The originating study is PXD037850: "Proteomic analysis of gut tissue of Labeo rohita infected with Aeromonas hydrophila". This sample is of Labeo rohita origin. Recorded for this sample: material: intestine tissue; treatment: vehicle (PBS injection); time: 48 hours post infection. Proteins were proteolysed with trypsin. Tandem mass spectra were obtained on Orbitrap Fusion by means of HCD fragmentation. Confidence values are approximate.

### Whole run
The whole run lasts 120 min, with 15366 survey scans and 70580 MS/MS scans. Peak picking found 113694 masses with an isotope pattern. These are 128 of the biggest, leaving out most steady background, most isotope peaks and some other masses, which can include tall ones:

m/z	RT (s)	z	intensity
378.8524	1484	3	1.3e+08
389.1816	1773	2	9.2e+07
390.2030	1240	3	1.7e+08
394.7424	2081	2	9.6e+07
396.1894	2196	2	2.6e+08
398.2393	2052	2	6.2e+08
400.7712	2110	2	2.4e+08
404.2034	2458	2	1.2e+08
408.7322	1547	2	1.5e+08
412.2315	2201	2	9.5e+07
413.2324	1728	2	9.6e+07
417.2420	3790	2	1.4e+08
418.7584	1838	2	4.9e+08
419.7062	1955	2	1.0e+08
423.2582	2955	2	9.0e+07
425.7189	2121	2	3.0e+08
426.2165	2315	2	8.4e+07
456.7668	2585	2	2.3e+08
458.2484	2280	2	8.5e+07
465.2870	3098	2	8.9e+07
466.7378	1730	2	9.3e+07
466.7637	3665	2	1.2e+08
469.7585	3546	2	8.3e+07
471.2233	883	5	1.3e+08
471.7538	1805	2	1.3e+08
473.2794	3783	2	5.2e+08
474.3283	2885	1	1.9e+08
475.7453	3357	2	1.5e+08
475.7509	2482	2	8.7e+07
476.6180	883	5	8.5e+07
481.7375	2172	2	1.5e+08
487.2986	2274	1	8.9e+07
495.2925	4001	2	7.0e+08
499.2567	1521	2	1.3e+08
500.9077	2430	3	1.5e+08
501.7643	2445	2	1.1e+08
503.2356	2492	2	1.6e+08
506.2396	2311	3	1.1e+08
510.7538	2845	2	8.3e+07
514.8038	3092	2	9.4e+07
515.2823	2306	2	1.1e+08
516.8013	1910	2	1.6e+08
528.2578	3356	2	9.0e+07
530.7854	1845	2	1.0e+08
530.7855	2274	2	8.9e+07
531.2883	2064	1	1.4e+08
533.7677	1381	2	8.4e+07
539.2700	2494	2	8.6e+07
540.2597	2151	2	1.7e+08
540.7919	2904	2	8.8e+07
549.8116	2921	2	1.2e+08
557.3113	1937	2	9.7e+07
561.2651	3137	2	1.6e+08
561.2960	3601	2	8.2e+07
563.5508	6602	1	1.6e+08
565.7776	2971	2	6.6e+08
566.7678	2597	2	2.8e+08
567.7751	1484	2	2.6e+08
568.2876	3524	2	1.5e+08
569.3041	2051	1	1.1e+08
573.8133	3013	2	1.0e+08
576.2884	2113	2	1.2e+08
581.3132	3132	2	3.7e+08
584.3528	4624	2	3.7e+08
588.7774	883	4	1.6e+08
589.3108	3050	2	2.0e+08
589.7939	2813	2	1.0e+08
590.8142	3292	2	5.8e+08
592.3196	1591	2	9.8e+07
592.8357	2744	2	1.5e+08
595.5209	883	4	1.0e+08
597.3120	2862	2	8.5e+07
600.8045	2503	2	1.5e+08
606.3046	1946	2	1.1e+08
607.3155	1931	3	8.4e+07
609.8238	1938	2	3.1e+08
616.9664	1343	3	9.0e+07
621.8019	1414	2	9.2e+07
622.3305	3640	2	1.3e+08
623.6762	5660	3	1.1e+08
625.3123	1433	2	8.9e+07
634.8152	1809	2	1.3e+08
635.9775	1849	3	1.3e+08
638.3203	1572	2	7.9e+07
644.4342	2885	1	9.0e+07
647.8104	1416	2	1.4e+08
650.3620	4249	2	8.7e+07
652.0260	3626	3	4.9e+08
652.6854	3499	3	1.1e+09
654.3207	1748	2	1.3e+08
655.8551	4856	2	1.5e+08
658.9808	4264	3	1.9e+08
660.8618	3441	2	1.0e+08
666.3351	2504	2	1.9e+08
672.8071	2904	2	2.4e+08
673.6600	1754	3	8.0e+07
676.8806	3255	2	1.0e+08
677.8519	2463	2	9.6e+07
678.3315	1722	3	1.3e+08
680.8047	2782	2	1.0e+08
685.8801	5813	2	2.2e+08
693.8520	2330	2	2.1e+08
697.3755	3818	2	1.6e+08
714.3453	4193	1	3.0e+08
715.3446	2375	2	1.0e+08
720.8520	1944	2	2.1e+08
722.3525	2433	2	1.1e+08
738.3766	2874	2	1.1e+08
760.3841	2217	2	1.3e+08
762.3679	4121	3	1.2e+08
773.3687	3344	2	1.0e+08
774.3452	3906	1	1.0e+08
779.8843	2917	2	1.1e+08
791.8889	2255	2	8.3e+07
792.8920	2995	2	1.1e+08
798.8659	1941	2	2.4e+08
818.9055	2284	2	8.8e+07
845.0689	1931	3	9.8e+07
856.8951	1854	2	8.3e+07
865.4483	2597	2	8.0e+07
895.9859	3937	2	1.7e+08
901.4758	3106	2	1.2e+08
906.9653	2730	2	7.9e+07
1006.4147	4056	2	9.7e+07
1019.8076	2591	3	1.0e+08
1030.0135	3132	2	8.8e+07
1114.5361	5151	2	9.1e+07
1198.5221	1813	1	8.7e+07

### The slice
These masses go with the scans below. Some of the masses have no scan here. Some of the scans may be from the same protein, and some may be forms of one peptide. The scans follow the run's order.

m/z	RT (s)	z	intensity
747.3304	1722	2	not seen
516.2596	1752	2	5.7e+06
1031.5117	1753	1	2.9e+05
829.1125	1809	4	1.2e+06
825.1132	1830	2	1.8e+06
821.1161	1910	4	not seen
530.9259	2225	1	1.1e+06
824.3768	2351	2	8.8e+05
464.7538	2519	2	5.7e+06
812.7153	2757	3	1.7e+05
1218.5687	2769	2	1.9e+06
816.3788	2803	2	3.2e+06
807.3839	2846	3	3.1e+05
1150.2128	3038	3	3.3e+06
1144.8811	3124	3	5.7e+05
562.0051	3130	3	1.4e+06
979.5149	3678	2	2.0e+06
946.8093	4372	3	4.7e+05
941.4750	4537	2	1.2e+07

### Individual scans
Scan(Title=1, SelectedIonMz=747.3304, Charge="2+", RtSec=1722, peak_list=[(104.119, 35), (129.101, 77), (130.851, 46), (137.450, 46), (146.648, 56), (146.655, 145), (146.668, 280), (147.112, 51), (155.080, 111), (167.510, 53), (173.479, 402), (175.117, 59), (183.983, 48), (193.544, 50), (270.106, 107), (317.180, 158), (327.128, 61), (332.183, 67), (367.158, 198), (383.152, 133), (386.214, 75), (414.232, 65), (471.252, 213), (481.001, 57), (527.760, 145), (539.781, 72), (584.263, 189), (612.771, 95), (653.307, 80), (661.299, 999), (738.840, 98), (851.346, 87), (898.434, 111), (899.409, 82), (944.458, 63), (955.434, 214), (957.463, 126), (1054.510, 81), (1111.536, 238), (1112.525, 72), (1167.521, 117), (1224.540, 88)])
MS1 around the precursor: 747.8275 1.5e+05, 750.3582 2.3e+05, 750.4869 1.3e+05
Possible sequences: {"GDPGPDGPAGSDGPP(+15.99)GK": "fair, 75%", "another sequence or form": "speculative, 25%"}
Source protein: Collagen alpha-2(V) chain (H4Q32_008511, A0ABQ8MDP2), if the peptide is right
Identified fragments:
m/z 129.101: y1-H2O
m/z 147.112: y1
m/z 155.080: internal PG
m/z 270.106: b3
m/z 317.180: y3
m/z 327.128: b4
m/z 367.158: internal DPGP
m/z 383.152: internal DGPP(+15.99)
m/z 414.232: y4
m/z 471.252: y5
m/z 584.263: y13++
m/z 612.771: y14++
m/z 661.299: y15++
m/z 955.434: y11
m/z 1167.521: y13
m/z 1224.540: y14

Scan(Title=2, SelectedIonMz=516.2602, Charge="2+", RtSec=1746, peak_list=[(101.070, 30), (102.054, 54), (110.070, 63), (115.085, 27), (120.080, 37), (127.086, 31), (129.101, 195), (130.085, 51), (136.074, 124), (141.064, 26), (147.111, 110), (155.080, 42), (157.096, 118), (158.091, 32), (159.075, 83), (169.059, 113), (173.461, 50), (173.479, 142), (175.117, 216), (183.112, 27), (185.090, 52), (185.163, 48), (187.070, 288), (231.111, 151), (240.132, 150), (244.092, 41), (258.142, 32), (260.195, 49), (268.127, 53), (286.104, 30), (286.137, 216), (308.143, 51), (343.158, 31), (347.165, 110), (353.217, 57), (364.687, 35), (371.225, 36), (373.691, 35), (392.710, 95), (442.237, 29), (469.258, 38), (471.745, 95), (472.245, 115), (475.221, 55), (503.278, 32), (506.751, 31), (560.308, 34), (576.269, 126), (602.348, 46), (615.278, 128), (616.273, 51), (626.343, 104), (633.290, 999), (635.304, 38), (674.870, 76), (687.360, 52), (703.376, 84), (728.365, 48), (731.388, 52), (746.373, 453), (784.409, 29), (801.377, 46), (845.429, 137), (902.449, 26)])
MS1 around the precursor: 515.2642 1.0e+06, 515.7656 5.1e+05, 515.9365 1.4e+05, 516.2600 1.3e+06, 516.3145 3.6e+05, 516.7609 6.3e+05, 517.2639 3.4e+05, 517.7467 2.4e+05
Possible sequences: {"EGVIGTQGDR": "firm, 99%"}
Source protein: Collagen alpha-2(V) chain (H4Q32_008511, A0ABQ8MDP2)
Identified fragments:
m/z 101.070: imm Q
m/z 102.054: a1
m/z 129.101: internal GV-CO
m/z 157.096: internal GV
m/z 158.091: y1-NH3
m/z 159.075: a2
m/z 169.059: b2-H2O
m/z 175.117: y1
m/z 187.070: b2
m/z 258.142: a3
m/z 268.127: b3-H2O
m/z 286.137: b3
m/z 308.143: y6-H2O++
m/z 347.165: y3
m/z 364.687: y7-H2O++
m/z 371.225: internal VIGT
m/z 373.691: y7++
m/z 475.221: y4
m/z 576.269: y5
m/z 615.278: y6-H2O
m/z 633.290: y6
m/z 728.365: y7-H2O
m/z 746.373: y7
Likely co-fragmented peptide: SPNEVNEIK (2+, m/z 515.26): y1 147.111, b2 185.090, y2 260.195, y4 503.278, y5 602.348, y6 731.388, y7 845.429

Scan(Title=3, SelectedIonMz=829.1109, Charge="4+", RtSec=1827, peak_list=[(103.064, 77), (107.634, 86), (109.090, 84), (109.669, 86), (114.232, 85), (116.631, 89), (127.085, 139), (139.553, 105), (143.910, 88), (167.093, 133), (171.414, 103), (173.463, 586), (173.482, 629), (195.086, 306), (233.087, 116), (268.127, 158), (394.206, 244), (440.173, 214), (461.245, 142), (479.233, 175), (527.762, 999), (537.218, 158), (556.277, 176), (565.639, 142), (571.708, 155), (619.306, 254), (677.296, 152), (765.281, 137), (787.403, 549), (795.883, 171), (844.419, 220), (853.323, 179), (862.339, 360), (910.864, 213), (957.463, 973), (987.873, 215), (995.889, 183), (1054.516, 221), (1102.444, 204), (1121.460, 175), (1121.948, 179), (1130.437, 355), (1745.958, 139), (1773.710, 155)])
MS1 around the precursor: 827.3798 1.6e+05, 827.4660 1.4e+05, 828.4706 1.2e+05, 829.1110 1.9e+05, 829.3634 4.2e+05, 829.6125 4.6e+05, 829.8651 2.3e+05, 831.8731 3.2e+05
Possible sequences: no peptide assigned

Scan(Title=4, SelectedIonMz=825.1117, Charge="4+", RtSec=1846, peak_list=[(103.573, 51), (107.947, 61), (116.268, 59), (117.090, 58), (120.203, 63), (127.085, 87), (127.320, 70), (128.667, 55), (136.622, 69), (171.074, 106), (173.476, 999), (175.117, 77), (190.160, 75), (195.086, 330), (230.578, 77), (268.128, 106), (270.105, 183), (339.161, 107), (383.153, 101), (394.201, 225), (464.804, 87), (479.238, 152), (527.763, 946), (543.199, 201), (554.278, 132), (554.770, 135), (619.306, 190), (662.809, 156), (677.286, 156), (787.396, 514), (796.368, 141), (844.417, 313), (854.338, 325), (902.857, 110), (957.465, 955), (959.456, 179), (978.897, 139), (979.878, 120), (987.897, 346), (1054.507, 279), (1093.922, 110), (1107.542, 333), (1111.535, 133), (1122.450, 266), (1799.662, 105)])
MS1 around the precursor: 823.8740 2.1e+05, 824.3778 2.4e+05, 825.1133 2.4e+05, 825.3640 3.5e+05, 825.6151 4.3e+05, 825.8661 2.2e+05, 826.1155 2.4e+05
Possible sequences: {"GHP(+15.99)GPAGSP(+15.99)GDKGDSGEDGPP(+15.99)GPDGPP(+15.99)GPAGTTGQR": "speculative, 35%", "another sequence or form": "fair, 65%"}
Source protein: Collagen alpha-2(V) chain (H4Q32_008511, A0ABQ8MDP2), if the peptide is right
Identified fragments:
m/z 171.074: internal P(+15.99)G
m/z 175.117: y1
m/z 195.086: b2
m/z 268.128: internal P(+15.99)GP
m/z 270.105: internal DGP
m/z 339.161: internal P(+15.99)GPA
m/z 383.153: internal DGPP(+15.99)
m/z 394.201: y8++
m/z 479.238: y10++
m/z 527.763: y11++
m/z 619.306: y6
m/z 677.286: b8
m/z 787.396: y8
m/z 844.417: y9
m/z 854.338: b19++
m/z 902.857: b20++
m/z 957.465: y10
m/z 978.897: b22-H2O++
m/z 987.897: b22++
m/z 1054.507: y11
m/z 1093.922: b24++
m/z 1111.535: y12
m/z 1122.450: b25++

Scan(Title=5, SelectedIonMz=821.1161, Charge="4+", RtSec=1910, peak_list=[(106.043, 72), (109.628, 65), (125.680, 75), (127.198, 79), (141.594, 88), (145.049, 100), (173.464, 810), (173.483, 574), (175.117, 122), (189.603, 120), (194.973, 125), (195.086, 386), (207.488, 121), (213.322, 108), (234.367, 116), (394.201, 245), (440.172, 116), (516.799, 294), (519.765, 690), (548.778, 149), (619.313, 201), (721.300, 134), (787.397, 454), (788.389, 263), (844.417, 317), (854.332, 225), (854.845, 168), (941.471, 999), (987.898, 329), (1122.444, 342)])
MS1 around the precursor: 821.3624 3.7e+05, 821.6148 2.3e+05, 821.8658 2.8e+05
Possible sequences: {"GHP(+15.99)GPAGSP(+15.99)GDKGDSGEDGPP(+15.99)GPDGPPGPAGTTGQR": "speculative, 30%", "another sequence or form": "fair, 70%"}
Source protein: Collagen alpha-2(V) chain (H4Q32_008511, A0ABQ8MDP2), if the peptide is right
Identified fragments:
m/z 175.117: y1
m/z 195.086: b2
m/z 394.201: y8++
m/z 440.172: internal P(+15.99)GPDG
m/z 519.765: y11++
m/z 619.313: y6
m/z 787.397: y8
m/z 844.417: y9
m/z 854.332: b19++
m/z 941.471: y10
m/z 987.898: b22++
m/z 1122.444: b25++

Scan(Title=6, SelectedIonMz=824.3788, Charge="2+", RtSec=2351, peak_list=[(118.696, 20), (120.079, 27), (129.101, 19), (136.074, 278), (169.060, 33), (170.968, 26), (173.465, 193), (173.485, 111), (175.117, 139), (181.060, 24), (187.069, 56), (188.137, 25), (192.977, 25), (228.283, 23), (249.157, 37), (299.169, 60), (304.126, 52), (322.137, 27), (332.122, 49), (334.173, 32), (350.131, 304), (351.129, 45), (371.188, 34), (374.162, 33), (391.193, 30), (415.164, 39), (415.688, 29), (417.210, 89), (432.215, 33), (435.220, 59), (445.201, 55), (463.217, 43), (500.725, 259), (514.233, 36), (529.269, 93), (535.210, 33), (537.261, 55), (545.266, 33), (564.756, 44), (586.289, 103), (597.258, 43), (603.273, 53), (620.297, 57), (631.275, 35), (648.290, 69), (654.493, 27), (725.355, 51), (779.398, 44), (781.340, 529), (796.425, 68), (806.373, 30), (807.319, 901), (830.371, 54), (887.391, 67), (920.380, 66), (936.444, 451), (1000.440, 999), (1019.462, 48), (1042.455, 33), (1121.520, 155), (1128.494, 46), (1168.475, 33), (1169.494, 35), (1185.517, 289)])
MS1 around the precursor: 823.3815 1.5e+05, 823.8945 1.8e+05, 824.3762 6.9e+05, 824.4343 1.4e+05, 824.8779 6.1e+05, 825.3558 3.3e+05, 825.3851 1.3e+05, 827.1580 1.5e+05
Possible sequences: {"EGYIGQP(+15.99)GPM(+15.99)GPP(+15.99)GSR": "tentative, 60%", "EGYIGQP(+15.99)GP(+15.99)MGPP(+15.99)GSR": "speculative, 15%", "another sequence or form": "speculative, 25%"}
The doubt is over which residue is modified.
Source protein: Collagen alpha-2(V) chain (H4Q32_008511, A0ABQ8MDP2), if the peptide is right
Identified fragments (best match):
m/z 136.074: imm Y
m/z 169.060: b2-H2O
m/z 175.117: y1
m/z 187.069: b2
m/z 299.169: internal IGQ
m/z 322.137: a3
m/z 332.122: b3-H2O
m/z 334.173: internal GYI
m/z 350.131: b3
m/z 391.193: internal GYIG
m/z 415.164: internal P(+15.99)GPM(+15.99)
m/z 415.688: y8++
m/z 432.215: y4
m/z 435.220: a4
m/z 445.201: b4-H2O
m/z 463.217: b4
m/z 500.725: y10++
m/z 529.269: y5
m/z 564.756: y11++
m/z 586.289: y6
m/z 620.297: a6
m/z 631.275: b6-NH3
m/z 648.290: b6
m/z 830.371: y8
m/z 887.391: y9
m/z 936.444: y10-CH4SO
m/z 1000.440: y10
m/z 1121.520: y12-CH4SO
m/z 1128.494: y11
m/z 1185.517: y12

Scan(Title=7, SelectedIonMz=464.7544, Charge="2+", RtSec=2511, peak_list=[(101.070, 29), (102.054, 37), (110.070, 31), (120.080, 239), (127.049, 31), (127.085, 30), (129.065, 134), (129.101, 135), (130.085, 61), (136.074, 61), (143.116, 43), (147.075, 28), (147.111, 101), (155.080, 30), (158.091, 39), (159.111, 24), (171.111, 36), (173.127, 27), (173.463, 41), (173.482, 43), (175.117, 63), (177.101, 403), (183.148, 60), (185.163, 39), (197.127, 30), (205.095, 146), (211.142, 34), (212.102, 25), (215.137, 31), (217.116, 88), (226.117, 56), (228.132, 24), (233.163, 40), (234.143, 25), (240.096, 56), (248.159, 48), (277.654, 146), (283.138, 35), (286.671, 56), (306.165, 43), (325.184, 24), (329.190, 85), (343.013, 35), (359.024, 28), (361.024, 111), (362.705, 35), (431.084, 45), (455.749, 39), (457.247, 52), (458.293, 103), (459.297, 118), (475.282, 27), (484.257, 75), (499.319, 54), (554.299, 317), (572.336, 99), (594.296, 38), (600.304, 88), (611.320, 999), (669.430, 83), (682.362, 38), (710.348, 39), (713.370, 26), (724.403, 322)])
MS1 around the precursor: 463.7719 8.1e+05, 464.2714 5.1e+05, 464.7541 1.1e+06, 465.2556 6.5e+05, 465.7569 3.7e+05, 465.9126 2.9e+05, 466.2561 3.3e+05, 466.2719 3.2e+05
Possible sequences: {"GFIGPQGPR": "firm, 99%"}
Source protein: Collagen alpha-2(V) chain (H4Q32_008511, A0ABQ8MDP2)
Identified fragments:
m/z 101.070: imm Q
m/z 120.080: imm F
m/z 127.085: internal GP-CO
m/z 143.116: internal IG-CO
m/z 155.080: internal GP
m/z 158.091: y1-NH3
m/z 171.111: internal IG
m/z 175.117: y1
m/z 177.101: a2
m/z 205.095: b2
m/z 226.117: internal PQ
m/z 277.654: y5++
m/z 283.138: internal GPQ
m/z 306.165: y6++
m/z 329.190: y3
m/z 362.705: y7++
m/z 457.247: y4
m/z 554.299: y5
m/z 594.296: y6-NH3
m/z 600.304: b6
m/z 611.320: y6
m/z 724.403: y7

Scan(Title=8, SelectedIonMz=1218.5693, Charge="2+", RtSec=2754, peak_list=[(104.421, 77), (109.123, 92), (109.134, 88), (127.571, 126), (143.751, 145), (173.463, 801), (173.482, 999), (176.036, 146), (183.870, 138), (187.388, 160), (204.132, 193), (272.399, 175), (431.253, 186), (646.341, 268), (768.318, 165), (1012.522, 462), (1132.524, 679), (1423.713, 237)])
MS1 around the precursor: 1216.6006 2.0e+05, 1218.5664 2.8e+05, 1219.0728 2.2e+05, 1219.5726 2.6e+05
Possible sequences: {"GDP(+15.99)GPEGAAGSTGPP(+15.99)GSP(+15.99)GPVGASGGIGK": "speculative, 30%", "another sequence or form": "fair, 70%"}
Source protein: Collagen alpha-2(V) chain (H4Q32_008511, A0ABQ8MDP2), if the peptide is right
Identified fragments:
m/z 204.132: y2
m/z 431.253: y5
m/z 646.341: y8
m/z 768.318: b9
m/z 1012.522: y12
m/z 1132.524: y27++
m/z 1423.713: y17

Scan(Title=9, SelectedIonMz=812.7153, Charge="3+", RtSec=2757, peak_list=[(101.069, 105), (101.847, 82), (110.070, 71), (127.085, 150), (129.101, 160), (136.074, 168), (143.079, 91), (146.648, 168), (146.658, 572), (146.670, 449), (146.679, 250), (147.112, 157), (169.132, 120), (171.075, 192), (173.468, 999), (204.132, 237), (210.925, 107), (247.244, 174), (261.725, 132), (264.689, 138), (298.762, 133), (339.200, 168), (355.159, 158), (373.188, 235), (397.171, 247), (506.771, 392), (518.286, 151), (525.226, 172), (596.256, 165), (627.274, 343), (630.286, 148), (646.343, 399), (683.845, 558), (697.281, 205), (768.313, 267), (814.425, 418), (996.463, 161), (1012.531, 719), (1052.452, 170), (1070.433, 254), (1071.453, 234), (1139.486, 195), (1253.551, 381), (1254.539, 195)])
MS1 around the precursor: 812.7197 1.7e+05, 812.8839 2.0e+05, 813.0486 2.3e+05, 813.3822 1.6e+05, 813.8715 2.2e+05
Possible sequences: {"GDP(+15.99)GPEGAAGSTGPP(+15.99)GSP(+15.99)GPVGASGGIGK": "speculative, 30%", "another sequence or form": "fair, 70%"}
Source protein: Collagen alpha-2(V) chain (H4Q32_008511, A0ABQ8MDP2), if the peptide is right
Identified fragments:
m/z 129.101: y1-H2O
m/z 147.112: y1
m/z 204.132: y2
m/z 355.159: internal PEGA
m/z 397.171: internal P(+15.99)GPE
m/z 506.771: y12++
m/z 518.286: y6
m/z 525.226: internal P(+15.99)GPEGA
m/z 646.343: y8
m/z 683.845: y16++
m/z 697.281: b8
m/z 768.313: b9
m/z 1012.531: y12
m/z 1070.433: b13

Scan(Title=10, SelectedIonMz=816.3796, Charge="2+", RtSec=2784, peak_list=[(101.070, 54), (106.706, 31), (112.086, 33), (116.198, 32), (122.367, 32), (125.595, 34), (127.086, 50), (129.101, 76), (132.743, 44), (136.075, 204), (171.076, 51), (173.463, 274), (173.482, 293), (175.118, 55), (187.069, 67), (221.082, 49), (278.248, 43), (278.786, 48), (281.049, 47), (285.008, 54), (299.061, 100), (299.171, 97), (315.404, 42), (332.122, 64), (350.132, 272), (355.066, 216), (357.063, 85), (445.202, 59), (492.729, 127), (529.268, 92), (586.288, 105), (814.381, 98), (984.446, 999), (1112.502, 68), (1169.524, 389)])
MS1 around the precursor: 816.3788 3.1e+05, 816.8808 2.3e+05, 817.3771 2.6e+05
Possible sequences: {"EGYIGQP(+15.99)GPMGPP(+15.99)GSR": "fair, 70%", "another sequence or form": "speculative, 30%"}
Source protein: Collagen alpha-2(V) chain (H4Q32_008511, A0ABQ8MDP2), if the peptide is right
Identified fragments:
m/z 101.070: imm Q
m/z 112.086: imm R-NH3
m/z 136.075: imm Y
m/z 171.076: internal P(+15.99)G
m/z 175.118: y1
m/z 187.069: b2
m/z 299.171: internal IGQ
m/z 332.122: b3-H2O
m/z 350.132: b3
m/z 445.202: b4-H2O
m/z 492.729: y10++
m/z 529.268: y5
m/z 586.288: y6
m/z 814.381: y8
m/z 984.446: y10
m/z 1112.502: y11
m/z 1169.524: y12

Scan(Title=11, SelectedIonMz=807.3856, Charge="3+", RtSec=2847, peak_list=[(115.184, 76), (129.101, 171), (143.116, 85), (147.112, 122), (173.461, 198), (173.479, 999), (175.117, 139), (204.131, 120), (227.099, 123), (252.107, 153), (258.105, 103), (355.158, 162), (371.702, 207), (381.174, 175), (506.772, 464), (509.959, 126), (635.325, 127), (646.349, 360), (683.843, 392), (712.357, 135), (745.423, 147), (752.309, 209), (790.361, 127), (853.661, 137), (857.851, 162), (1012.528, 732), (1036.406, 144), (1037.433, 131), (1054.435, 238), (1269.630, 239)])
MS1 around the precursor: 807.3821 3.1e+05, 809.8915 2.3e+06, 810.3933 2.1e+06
Possible sequences: {"GDPGPEGAAGSTGPP(+15.99)GSP(+15.99)GPVGASGGIGK": "speculative, 35%", "another sequence or form": "fair, 65%"}
Source protein: Collagen alpha-2(V) chain (H4Q32_008511, A0ABQ8MDP2), if the peptide is right
Identified fragments:
m/z 129.101: y1-H2O
m/z 147.112: y1
m/z 204.131: y2
m/z 227.099: internal PE
m/z 258.105: internal EGA
m/z 355.158: internal PEGA
m/z 381.174: internal PGPE
m/z 506.772: y12++
m/z 635.325: y15++
m/z 646.349: y8
m/z 683.843: y16++
m/z 712.357: y17++
m/z 745.423: y9
m/z 752.309: b9
m/z 1012.528: y12
m/z 1036.406: b13-H2O
m/z 1054.435: b13
m/z 1269.630: y15

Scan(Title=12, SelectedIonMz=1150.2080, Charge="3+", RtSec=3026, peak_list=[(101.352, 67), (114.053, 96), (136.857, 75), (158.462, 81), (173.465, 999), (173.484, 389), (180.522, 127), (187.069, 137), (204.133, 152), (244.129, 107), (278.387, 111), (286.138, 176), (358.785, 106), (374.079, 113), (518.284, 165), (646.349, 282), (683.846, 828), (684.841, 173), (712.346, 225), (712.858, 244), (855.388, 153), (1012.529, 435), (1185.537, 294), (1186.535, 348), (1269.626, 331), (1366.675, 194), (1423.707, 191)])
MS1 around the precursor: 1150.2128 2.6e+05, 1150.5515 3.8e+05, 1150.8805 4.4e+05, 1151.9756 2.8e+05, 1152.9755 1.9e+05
Possible sequences: {"EGVIGTQGDRGDP(+15.99)GPEGAAGSTGPP(+15.99)GSP(+15.99)GPVGASGGIGK": "speculative, 30%", "another sequence or form": "fair, 70%"}
Source protein: Collagen alpha-2(V) chain (H4Q32_008511, A0ABQ8MDP2), if the peptide is right
Identified fragments:
m/z 187.069: b2
m/z 204.133: y2
m/z 286.138: b3
m/z 518.284: y6
m/z 646.349: y8
m/z 683.846: y16++
m/z 712.346: y17++
m/z 855.388: b18++
m/z 1012.529: y12
m/z 1185.537: b12
m/z 1186.535: b12 isotope
m/z 1269.626: y15
m/z 1366.675: y16
m/z 1423.707: y17

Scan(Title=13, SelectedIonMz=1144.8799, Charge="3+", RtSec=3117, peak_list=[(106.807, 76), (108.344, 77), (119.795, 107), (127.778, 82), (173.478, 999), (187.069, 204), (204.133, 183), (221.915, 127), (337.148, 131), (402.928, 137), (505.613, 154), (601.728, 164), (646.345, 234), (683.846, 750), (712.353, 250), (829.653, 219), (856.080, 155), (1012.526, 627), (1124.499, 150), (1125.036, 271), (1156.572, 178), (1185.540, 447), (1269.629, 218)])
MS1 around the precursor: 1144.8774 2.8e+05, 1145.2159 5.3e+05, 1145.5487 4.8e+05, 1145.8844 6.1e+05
Possible sequences: {"EGVIGTQGDRGDPGPEGAAGSTGPP(+15.99)GSP(+15.99)GPVGASGGIGK": "speculative, 35%", "another sequence or form": "fair, 65%"}
Source protein: Collagen alpha-2(V) chain (H4Q32_008511, A0ABQ8MDP2), if the peptide is right
Identified fragments:
m/z 187.069: b2
m/z 204.133: y2
m/z 646.345: y8
m/z 683.846: y16++
m/z 712.353: y17++
m/z 1012.526: y12
m/z 1156.572: y14
m/z 1185.540: b12
m/z 1269.629: y15

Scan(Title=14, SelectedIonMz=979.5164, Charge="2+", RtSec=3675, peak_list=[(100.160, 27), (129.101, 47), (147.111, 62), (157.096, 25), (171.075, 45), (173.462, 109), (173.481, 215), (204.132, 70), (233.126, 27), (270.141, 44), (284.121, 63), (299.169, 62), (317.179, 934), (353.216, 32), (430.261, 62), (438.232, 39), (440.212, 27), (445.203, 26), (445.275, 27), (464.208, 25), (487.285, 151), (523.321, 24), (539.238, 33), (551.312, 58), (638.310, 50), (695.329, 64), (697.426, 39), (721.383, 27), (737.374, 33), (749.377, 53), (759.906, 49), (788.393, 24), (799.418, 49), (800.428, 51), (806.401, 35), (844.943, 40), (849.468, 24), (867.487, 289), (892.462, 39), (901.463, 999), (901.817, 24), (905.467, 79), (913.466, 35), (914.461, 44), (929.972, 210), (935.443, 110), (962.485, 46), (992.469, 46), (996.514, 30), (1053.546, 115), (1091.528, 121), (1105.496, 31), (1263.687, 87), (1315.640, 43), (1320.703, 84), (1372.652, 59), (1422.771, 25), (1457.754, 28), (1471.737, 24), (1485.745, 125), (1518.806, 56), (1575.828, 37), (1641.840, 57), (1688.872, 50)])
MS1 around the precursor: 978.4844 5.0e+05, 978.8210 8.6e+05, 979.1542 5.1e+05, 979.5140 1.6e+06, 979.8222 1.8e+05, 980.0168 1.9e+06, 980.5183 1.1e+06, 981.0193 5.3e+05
Possible sequences: {"VGP(+15.99)P(+15.99)GPTGPIGEP(+15.99)GPIGLP(+15.99)GK": "fair, 75%", "another sequence or form": "speculative, 25%"}
Source protein: Collagen alpha-2(V) chain (H4Q32_008511, A0ABQ8MDP2), if the peptide is right
Identified fragments:
m/z 129.101: a2
m/z 147.111: y1
m/z 157.096: b2
m/z 171.075: internal GP(+15.99)
m/z 204.132: y2
m/z 270.141: b3
m/z 284.121: internal GP(+15.99)P(+15.99)
m/z 299.169: y3-H2O
m/z 317.179: y3
m/z 430.261: y4
m/z 438.232: internal P(+15.99)GPIG
m/z 440.212: b5
m/z 487.285: y5
m/z 539.238: internal P(+15.99)P(+15.99)GPTG
m/z 551.312: internal P(+15.99)GPIGL
m/z 638.310: b7
m/z 695.329: b8
m/z 697.426: y7
m/z 759.906: y16++
m/z 844.943: y18++
m/z 867.487: y9
m/z 892.462: y19-H2O++
m/z 901.463: y19++
m/z 905.467: b10
m/z 929.972: y20++
m/z 962.485: b11
m/z 1053.546: y11
m/z 1091.528: b12
m/z 1263.687: y13
m/z 1320.703: y14
m/z 1471.737: b16
m/z 1518.806: y16
m/z 1575.828: y17
m/z 1641.840: b18
m/z 1688.872: y18

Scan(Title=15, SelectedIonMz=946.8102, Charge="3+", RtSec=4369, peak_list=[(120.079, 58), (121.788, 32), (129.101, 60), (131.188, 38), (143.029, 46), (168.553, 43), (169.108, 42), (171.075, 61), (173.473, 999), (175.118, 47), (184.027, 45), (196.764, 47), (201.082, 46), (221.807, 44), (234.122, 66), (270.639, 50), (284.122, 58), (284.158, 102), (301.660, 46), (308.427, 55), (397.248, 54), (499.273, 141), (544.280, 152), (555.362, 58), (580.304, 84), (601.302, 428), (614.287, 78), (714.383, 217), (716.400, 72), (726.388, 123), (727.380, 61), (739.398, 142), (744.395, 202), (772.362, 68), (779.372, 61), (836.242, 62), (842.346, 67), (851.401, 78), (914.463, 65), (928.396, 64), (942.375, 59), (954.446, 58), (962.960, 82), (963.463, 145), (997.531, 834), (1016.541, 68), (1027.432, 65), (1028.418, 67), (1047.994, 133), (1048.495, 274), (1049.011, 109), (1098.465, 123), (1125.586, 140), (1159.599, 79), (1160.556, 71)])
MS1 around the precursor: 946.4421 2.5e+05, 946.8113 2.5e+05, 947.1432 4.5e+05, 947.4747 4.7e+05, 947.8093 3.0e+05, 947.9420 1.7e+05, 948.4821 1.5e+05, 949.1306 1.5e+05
Possible sequences: {"GFAGLQGLP(+15.99)GP(+15.99)P(+15.99)GTTGEQGAP(+15.99)GIIGPSGQR": "tentative, 40%", "another sequence or form": "tentative, 60%"}
Source protein: Collagen alpha-2(V) chain (H4Q32_008511, A0ABQ8MDP2), if the peptide is right
Identified fragments:
m/z 120.079: imm F
m/z 171.075: internal P(+15.99)G
m/z 175.118: y1
m/z 284.122: internal P(+15.99)GP(+15.99)
m/z 284.158: internal GLP(+15.99)
m/z 499.273: y10++
m/z 544.280: y5
m/z 601.302: y6
m/z 614.287: b7-NH3
m/z 714.383: y7
m/z 716.400: a8
m/z 726.388: b8-H2O
m/z 744.395: b8
m/z 914.463: b10
m/z 954.446: y20-NH3++
m/z 962.960: y20++
m/z 963.463: y20++ isotope
m/z 997.531: y10
m/z 1047.994: y22++
m/z 1048.495: y22++ isotope
m/z 1125.586: y12

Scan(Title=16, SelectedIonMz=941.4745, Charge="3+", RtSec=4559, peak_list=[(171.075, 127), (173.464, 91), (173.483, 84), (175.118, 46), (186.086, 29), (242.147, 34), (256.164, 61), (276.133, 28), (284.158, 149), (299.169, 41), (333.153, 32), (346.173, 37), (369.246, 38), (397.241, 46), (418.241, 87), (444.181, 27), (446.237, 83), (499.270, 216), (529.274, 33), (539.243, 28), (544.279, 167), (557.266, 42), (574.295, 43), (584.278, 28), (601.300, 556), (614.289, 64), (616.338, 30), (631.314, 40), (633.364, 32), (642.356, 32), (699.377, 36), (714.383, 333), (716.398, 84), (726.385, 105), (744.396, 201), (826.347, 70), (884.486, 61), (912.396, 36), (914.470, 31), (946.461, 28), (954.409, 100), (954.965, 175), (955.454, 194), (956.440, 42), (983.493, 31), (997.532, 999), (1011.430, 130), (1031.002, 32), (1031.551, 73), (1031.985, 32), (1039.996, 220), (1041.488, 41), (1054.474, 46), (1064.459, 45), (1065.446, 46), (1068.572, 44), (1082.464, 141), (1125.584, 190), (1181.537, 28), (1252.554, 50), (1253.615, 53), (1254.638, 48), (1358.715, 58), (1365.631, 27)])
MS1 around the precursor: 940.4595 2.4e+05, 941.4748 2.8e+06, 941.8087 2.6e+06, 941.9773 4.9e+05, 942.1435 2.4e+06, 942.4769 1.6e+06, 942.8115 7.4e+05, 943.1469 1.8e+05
Possible sequences: {"GFAGLQGLP(+15.99)GPP(+15.99)GTTGEQGAP(+15.99)GIIGPSGQR": "fair, 70%", "another sequence or form": "speculative, 30%"}
Source protein: Collagen alpha-2(V) chain (H4Q32_008511, A0ABQ8MDP2), if the peptide is right
Identified fragments:
m/z 171.075: internal P(+15.99)G
m/z 175.118: y1
m/z 186.086: internal QG
m/z 242.147: internal LQ
m/z 276.133: b3
m/z 284.158: internal GLP(+15.99)
m/z 299.169: internal GLQ
m/z 333.153: b4
m/z 397.241: internal P(+15.99)GII
m/z 418.241: a5
m/z 446.237: b5
m/z 499.270: y10++
m/z 539.243: internal P(+15.99)GPP(+15.99)GT
m/z 544.279: y5
m/z 557.266: b6-NH3
m/z 574.295: b6
m/z 584.278: y6-NH3
m/z 601.300: y6
m/z 614.289: b7-NH3
m/z 631.314: b7
m/z 714.383: y7
m/z 716.398: a8
m/z 726.385: b8-H2O
m/z 744.396: b8
m/z 884.486: y9
m/z 914.470: b10
m/z 946.461: y20-NH3++
m/z 954.965: y20++
m/z 997.532: y10
m/z 1031.002: y22-H2O++
m/z 1039.996: y22++
m/z 1068.572: y11
m/z 1125.584: y12

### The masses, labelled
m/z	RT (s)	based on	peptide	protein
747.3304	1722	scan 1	GDPGPDGPAGSDGPP(+15.99)GK (uncertain)	Collagen alpha-2(V) chain (A0ABQ8MDP2), if the peptide is right
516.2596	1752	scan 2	EGVIGTQGDR	Collagen alpha-2(V) chain (A0ABQ8MDP2)
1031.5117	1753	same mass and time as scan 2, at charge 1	EGVIGTQGDR	Collagen alpha-2(V) chain (A0ABQ8MDP2)
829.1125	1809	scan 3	unknown	-
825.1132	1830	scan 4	GHP(+15.99)GPAGSP(+15.99)GDKGDSGEDGPP(+15.99)GPDGPP(+15.99)GPAGTTGQR (only a guess)	Collagen alpha-2(V) chain (A0ABQ8MDP2), if the peptide is right
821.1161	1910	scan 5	GHP(+15.99)GPAGSP(+15.99)GDKGDSGEDGPP(+15.99)GPDGPPGPAGTTGQR (only a guess)	Collagen alpha-2(V) chain (A0ABQ8MDP2), if the peptide is right
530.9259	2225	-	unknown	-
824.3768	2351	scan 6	EGYIGQP(+15.99)GPM(+15.99)GPP(+15.99)GSR (uncertain)	Collagen alpha-2(V) chain (A0ABQ8MDP2), if the peptide is right
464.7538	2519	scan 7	GFIGPQGPR	Collagen alpha-2(V) chain (A0ABQ8MDP2)
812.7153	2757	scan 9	GDP(+15.99)GPEGAAGSTGPP(+15.99)GSP(+15.99)GPVGASGGIGK (only a guess)	Collagen alpha-2(V) chain (A0ABQ8MDP2), if the peptide is right
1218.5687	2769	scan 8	GDP(+15.99)GPEGAAGSTGPP(+15.99)GSP(+15.99)GPVGASGGIGK (only a guess)	Collagen alpha-2(V) chain (A0ABQ8MDP2), if the peptide is right
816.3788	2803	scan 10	EGYIGQP(+15.99)GPMGPP(+15.99)GSR (uncertain)	Collagen alpha-2(V) chain (A0ABQ8MDP2), if the peptide is right
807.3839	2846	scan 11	GDPGPEGAAGSTGPP(+15.99)GSP(+15.99)GPVGASGGIGK (only a guess)	Collagen alpha-2(V) chain (A0ABQ8MDP2), if the peptide is right
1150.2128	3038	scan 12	EGVIGTQGDRGDP(+15.99)GPEGAAGSTGPP(+15.99)GSP(+15.99)GPVGASGGIGK (only a guess)	Collagen alpha-2(V) chain (A0ABQ8MDP2), if the peptide is right
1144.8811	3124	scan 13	EGVIGTQGDRGDPGPEGAAGSTGPP(+15.99)GSP(+15.99)GPVGASGGIGK (only a guess)	Collagen alpha-2(V) chain (A0ABQ8MDP2), if the peptide is right
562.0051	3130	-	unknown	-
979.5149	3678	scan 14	VGP(+15.99)P(+15.99)GPTGPIGEP(+15.99)GPIGLP(+15.99)GK (uncertain)	Collagen alpha-2(V) chain (A0ABQ8MDP2), if the peptide is right
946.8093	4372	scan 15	GFAGLQGLP(+15.99)GP(+15.99)P(+15.99)GTTGEQGAP(+15.99)GIIGPSGQR (only a guess)	Collagen alpha-2(V) chain (A0ABQ8MDP2), if the peptide is right
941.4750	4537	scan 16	GFAGLQGLP(+15.99)GPP(+15.99)GTTGEQGAP(+15.99)GIIGPSGQR (uncertain)	Collagen alpha-2(V) chain (A0ABQ8MDP2), if the peptide is right

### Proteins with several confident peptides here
- Scans 2 and 7: 2 peptides of Collagen alpha-2(V) chain (H4Q32_008511, A0ABQ8MDP2). These scans cover residues 1030-1039 and 1088-1096 of its 1458 residues. Scans 1, 4, 5, 6, 8, 9, 10, 11, 12, 13, 14, 15 and 16 may belong here too.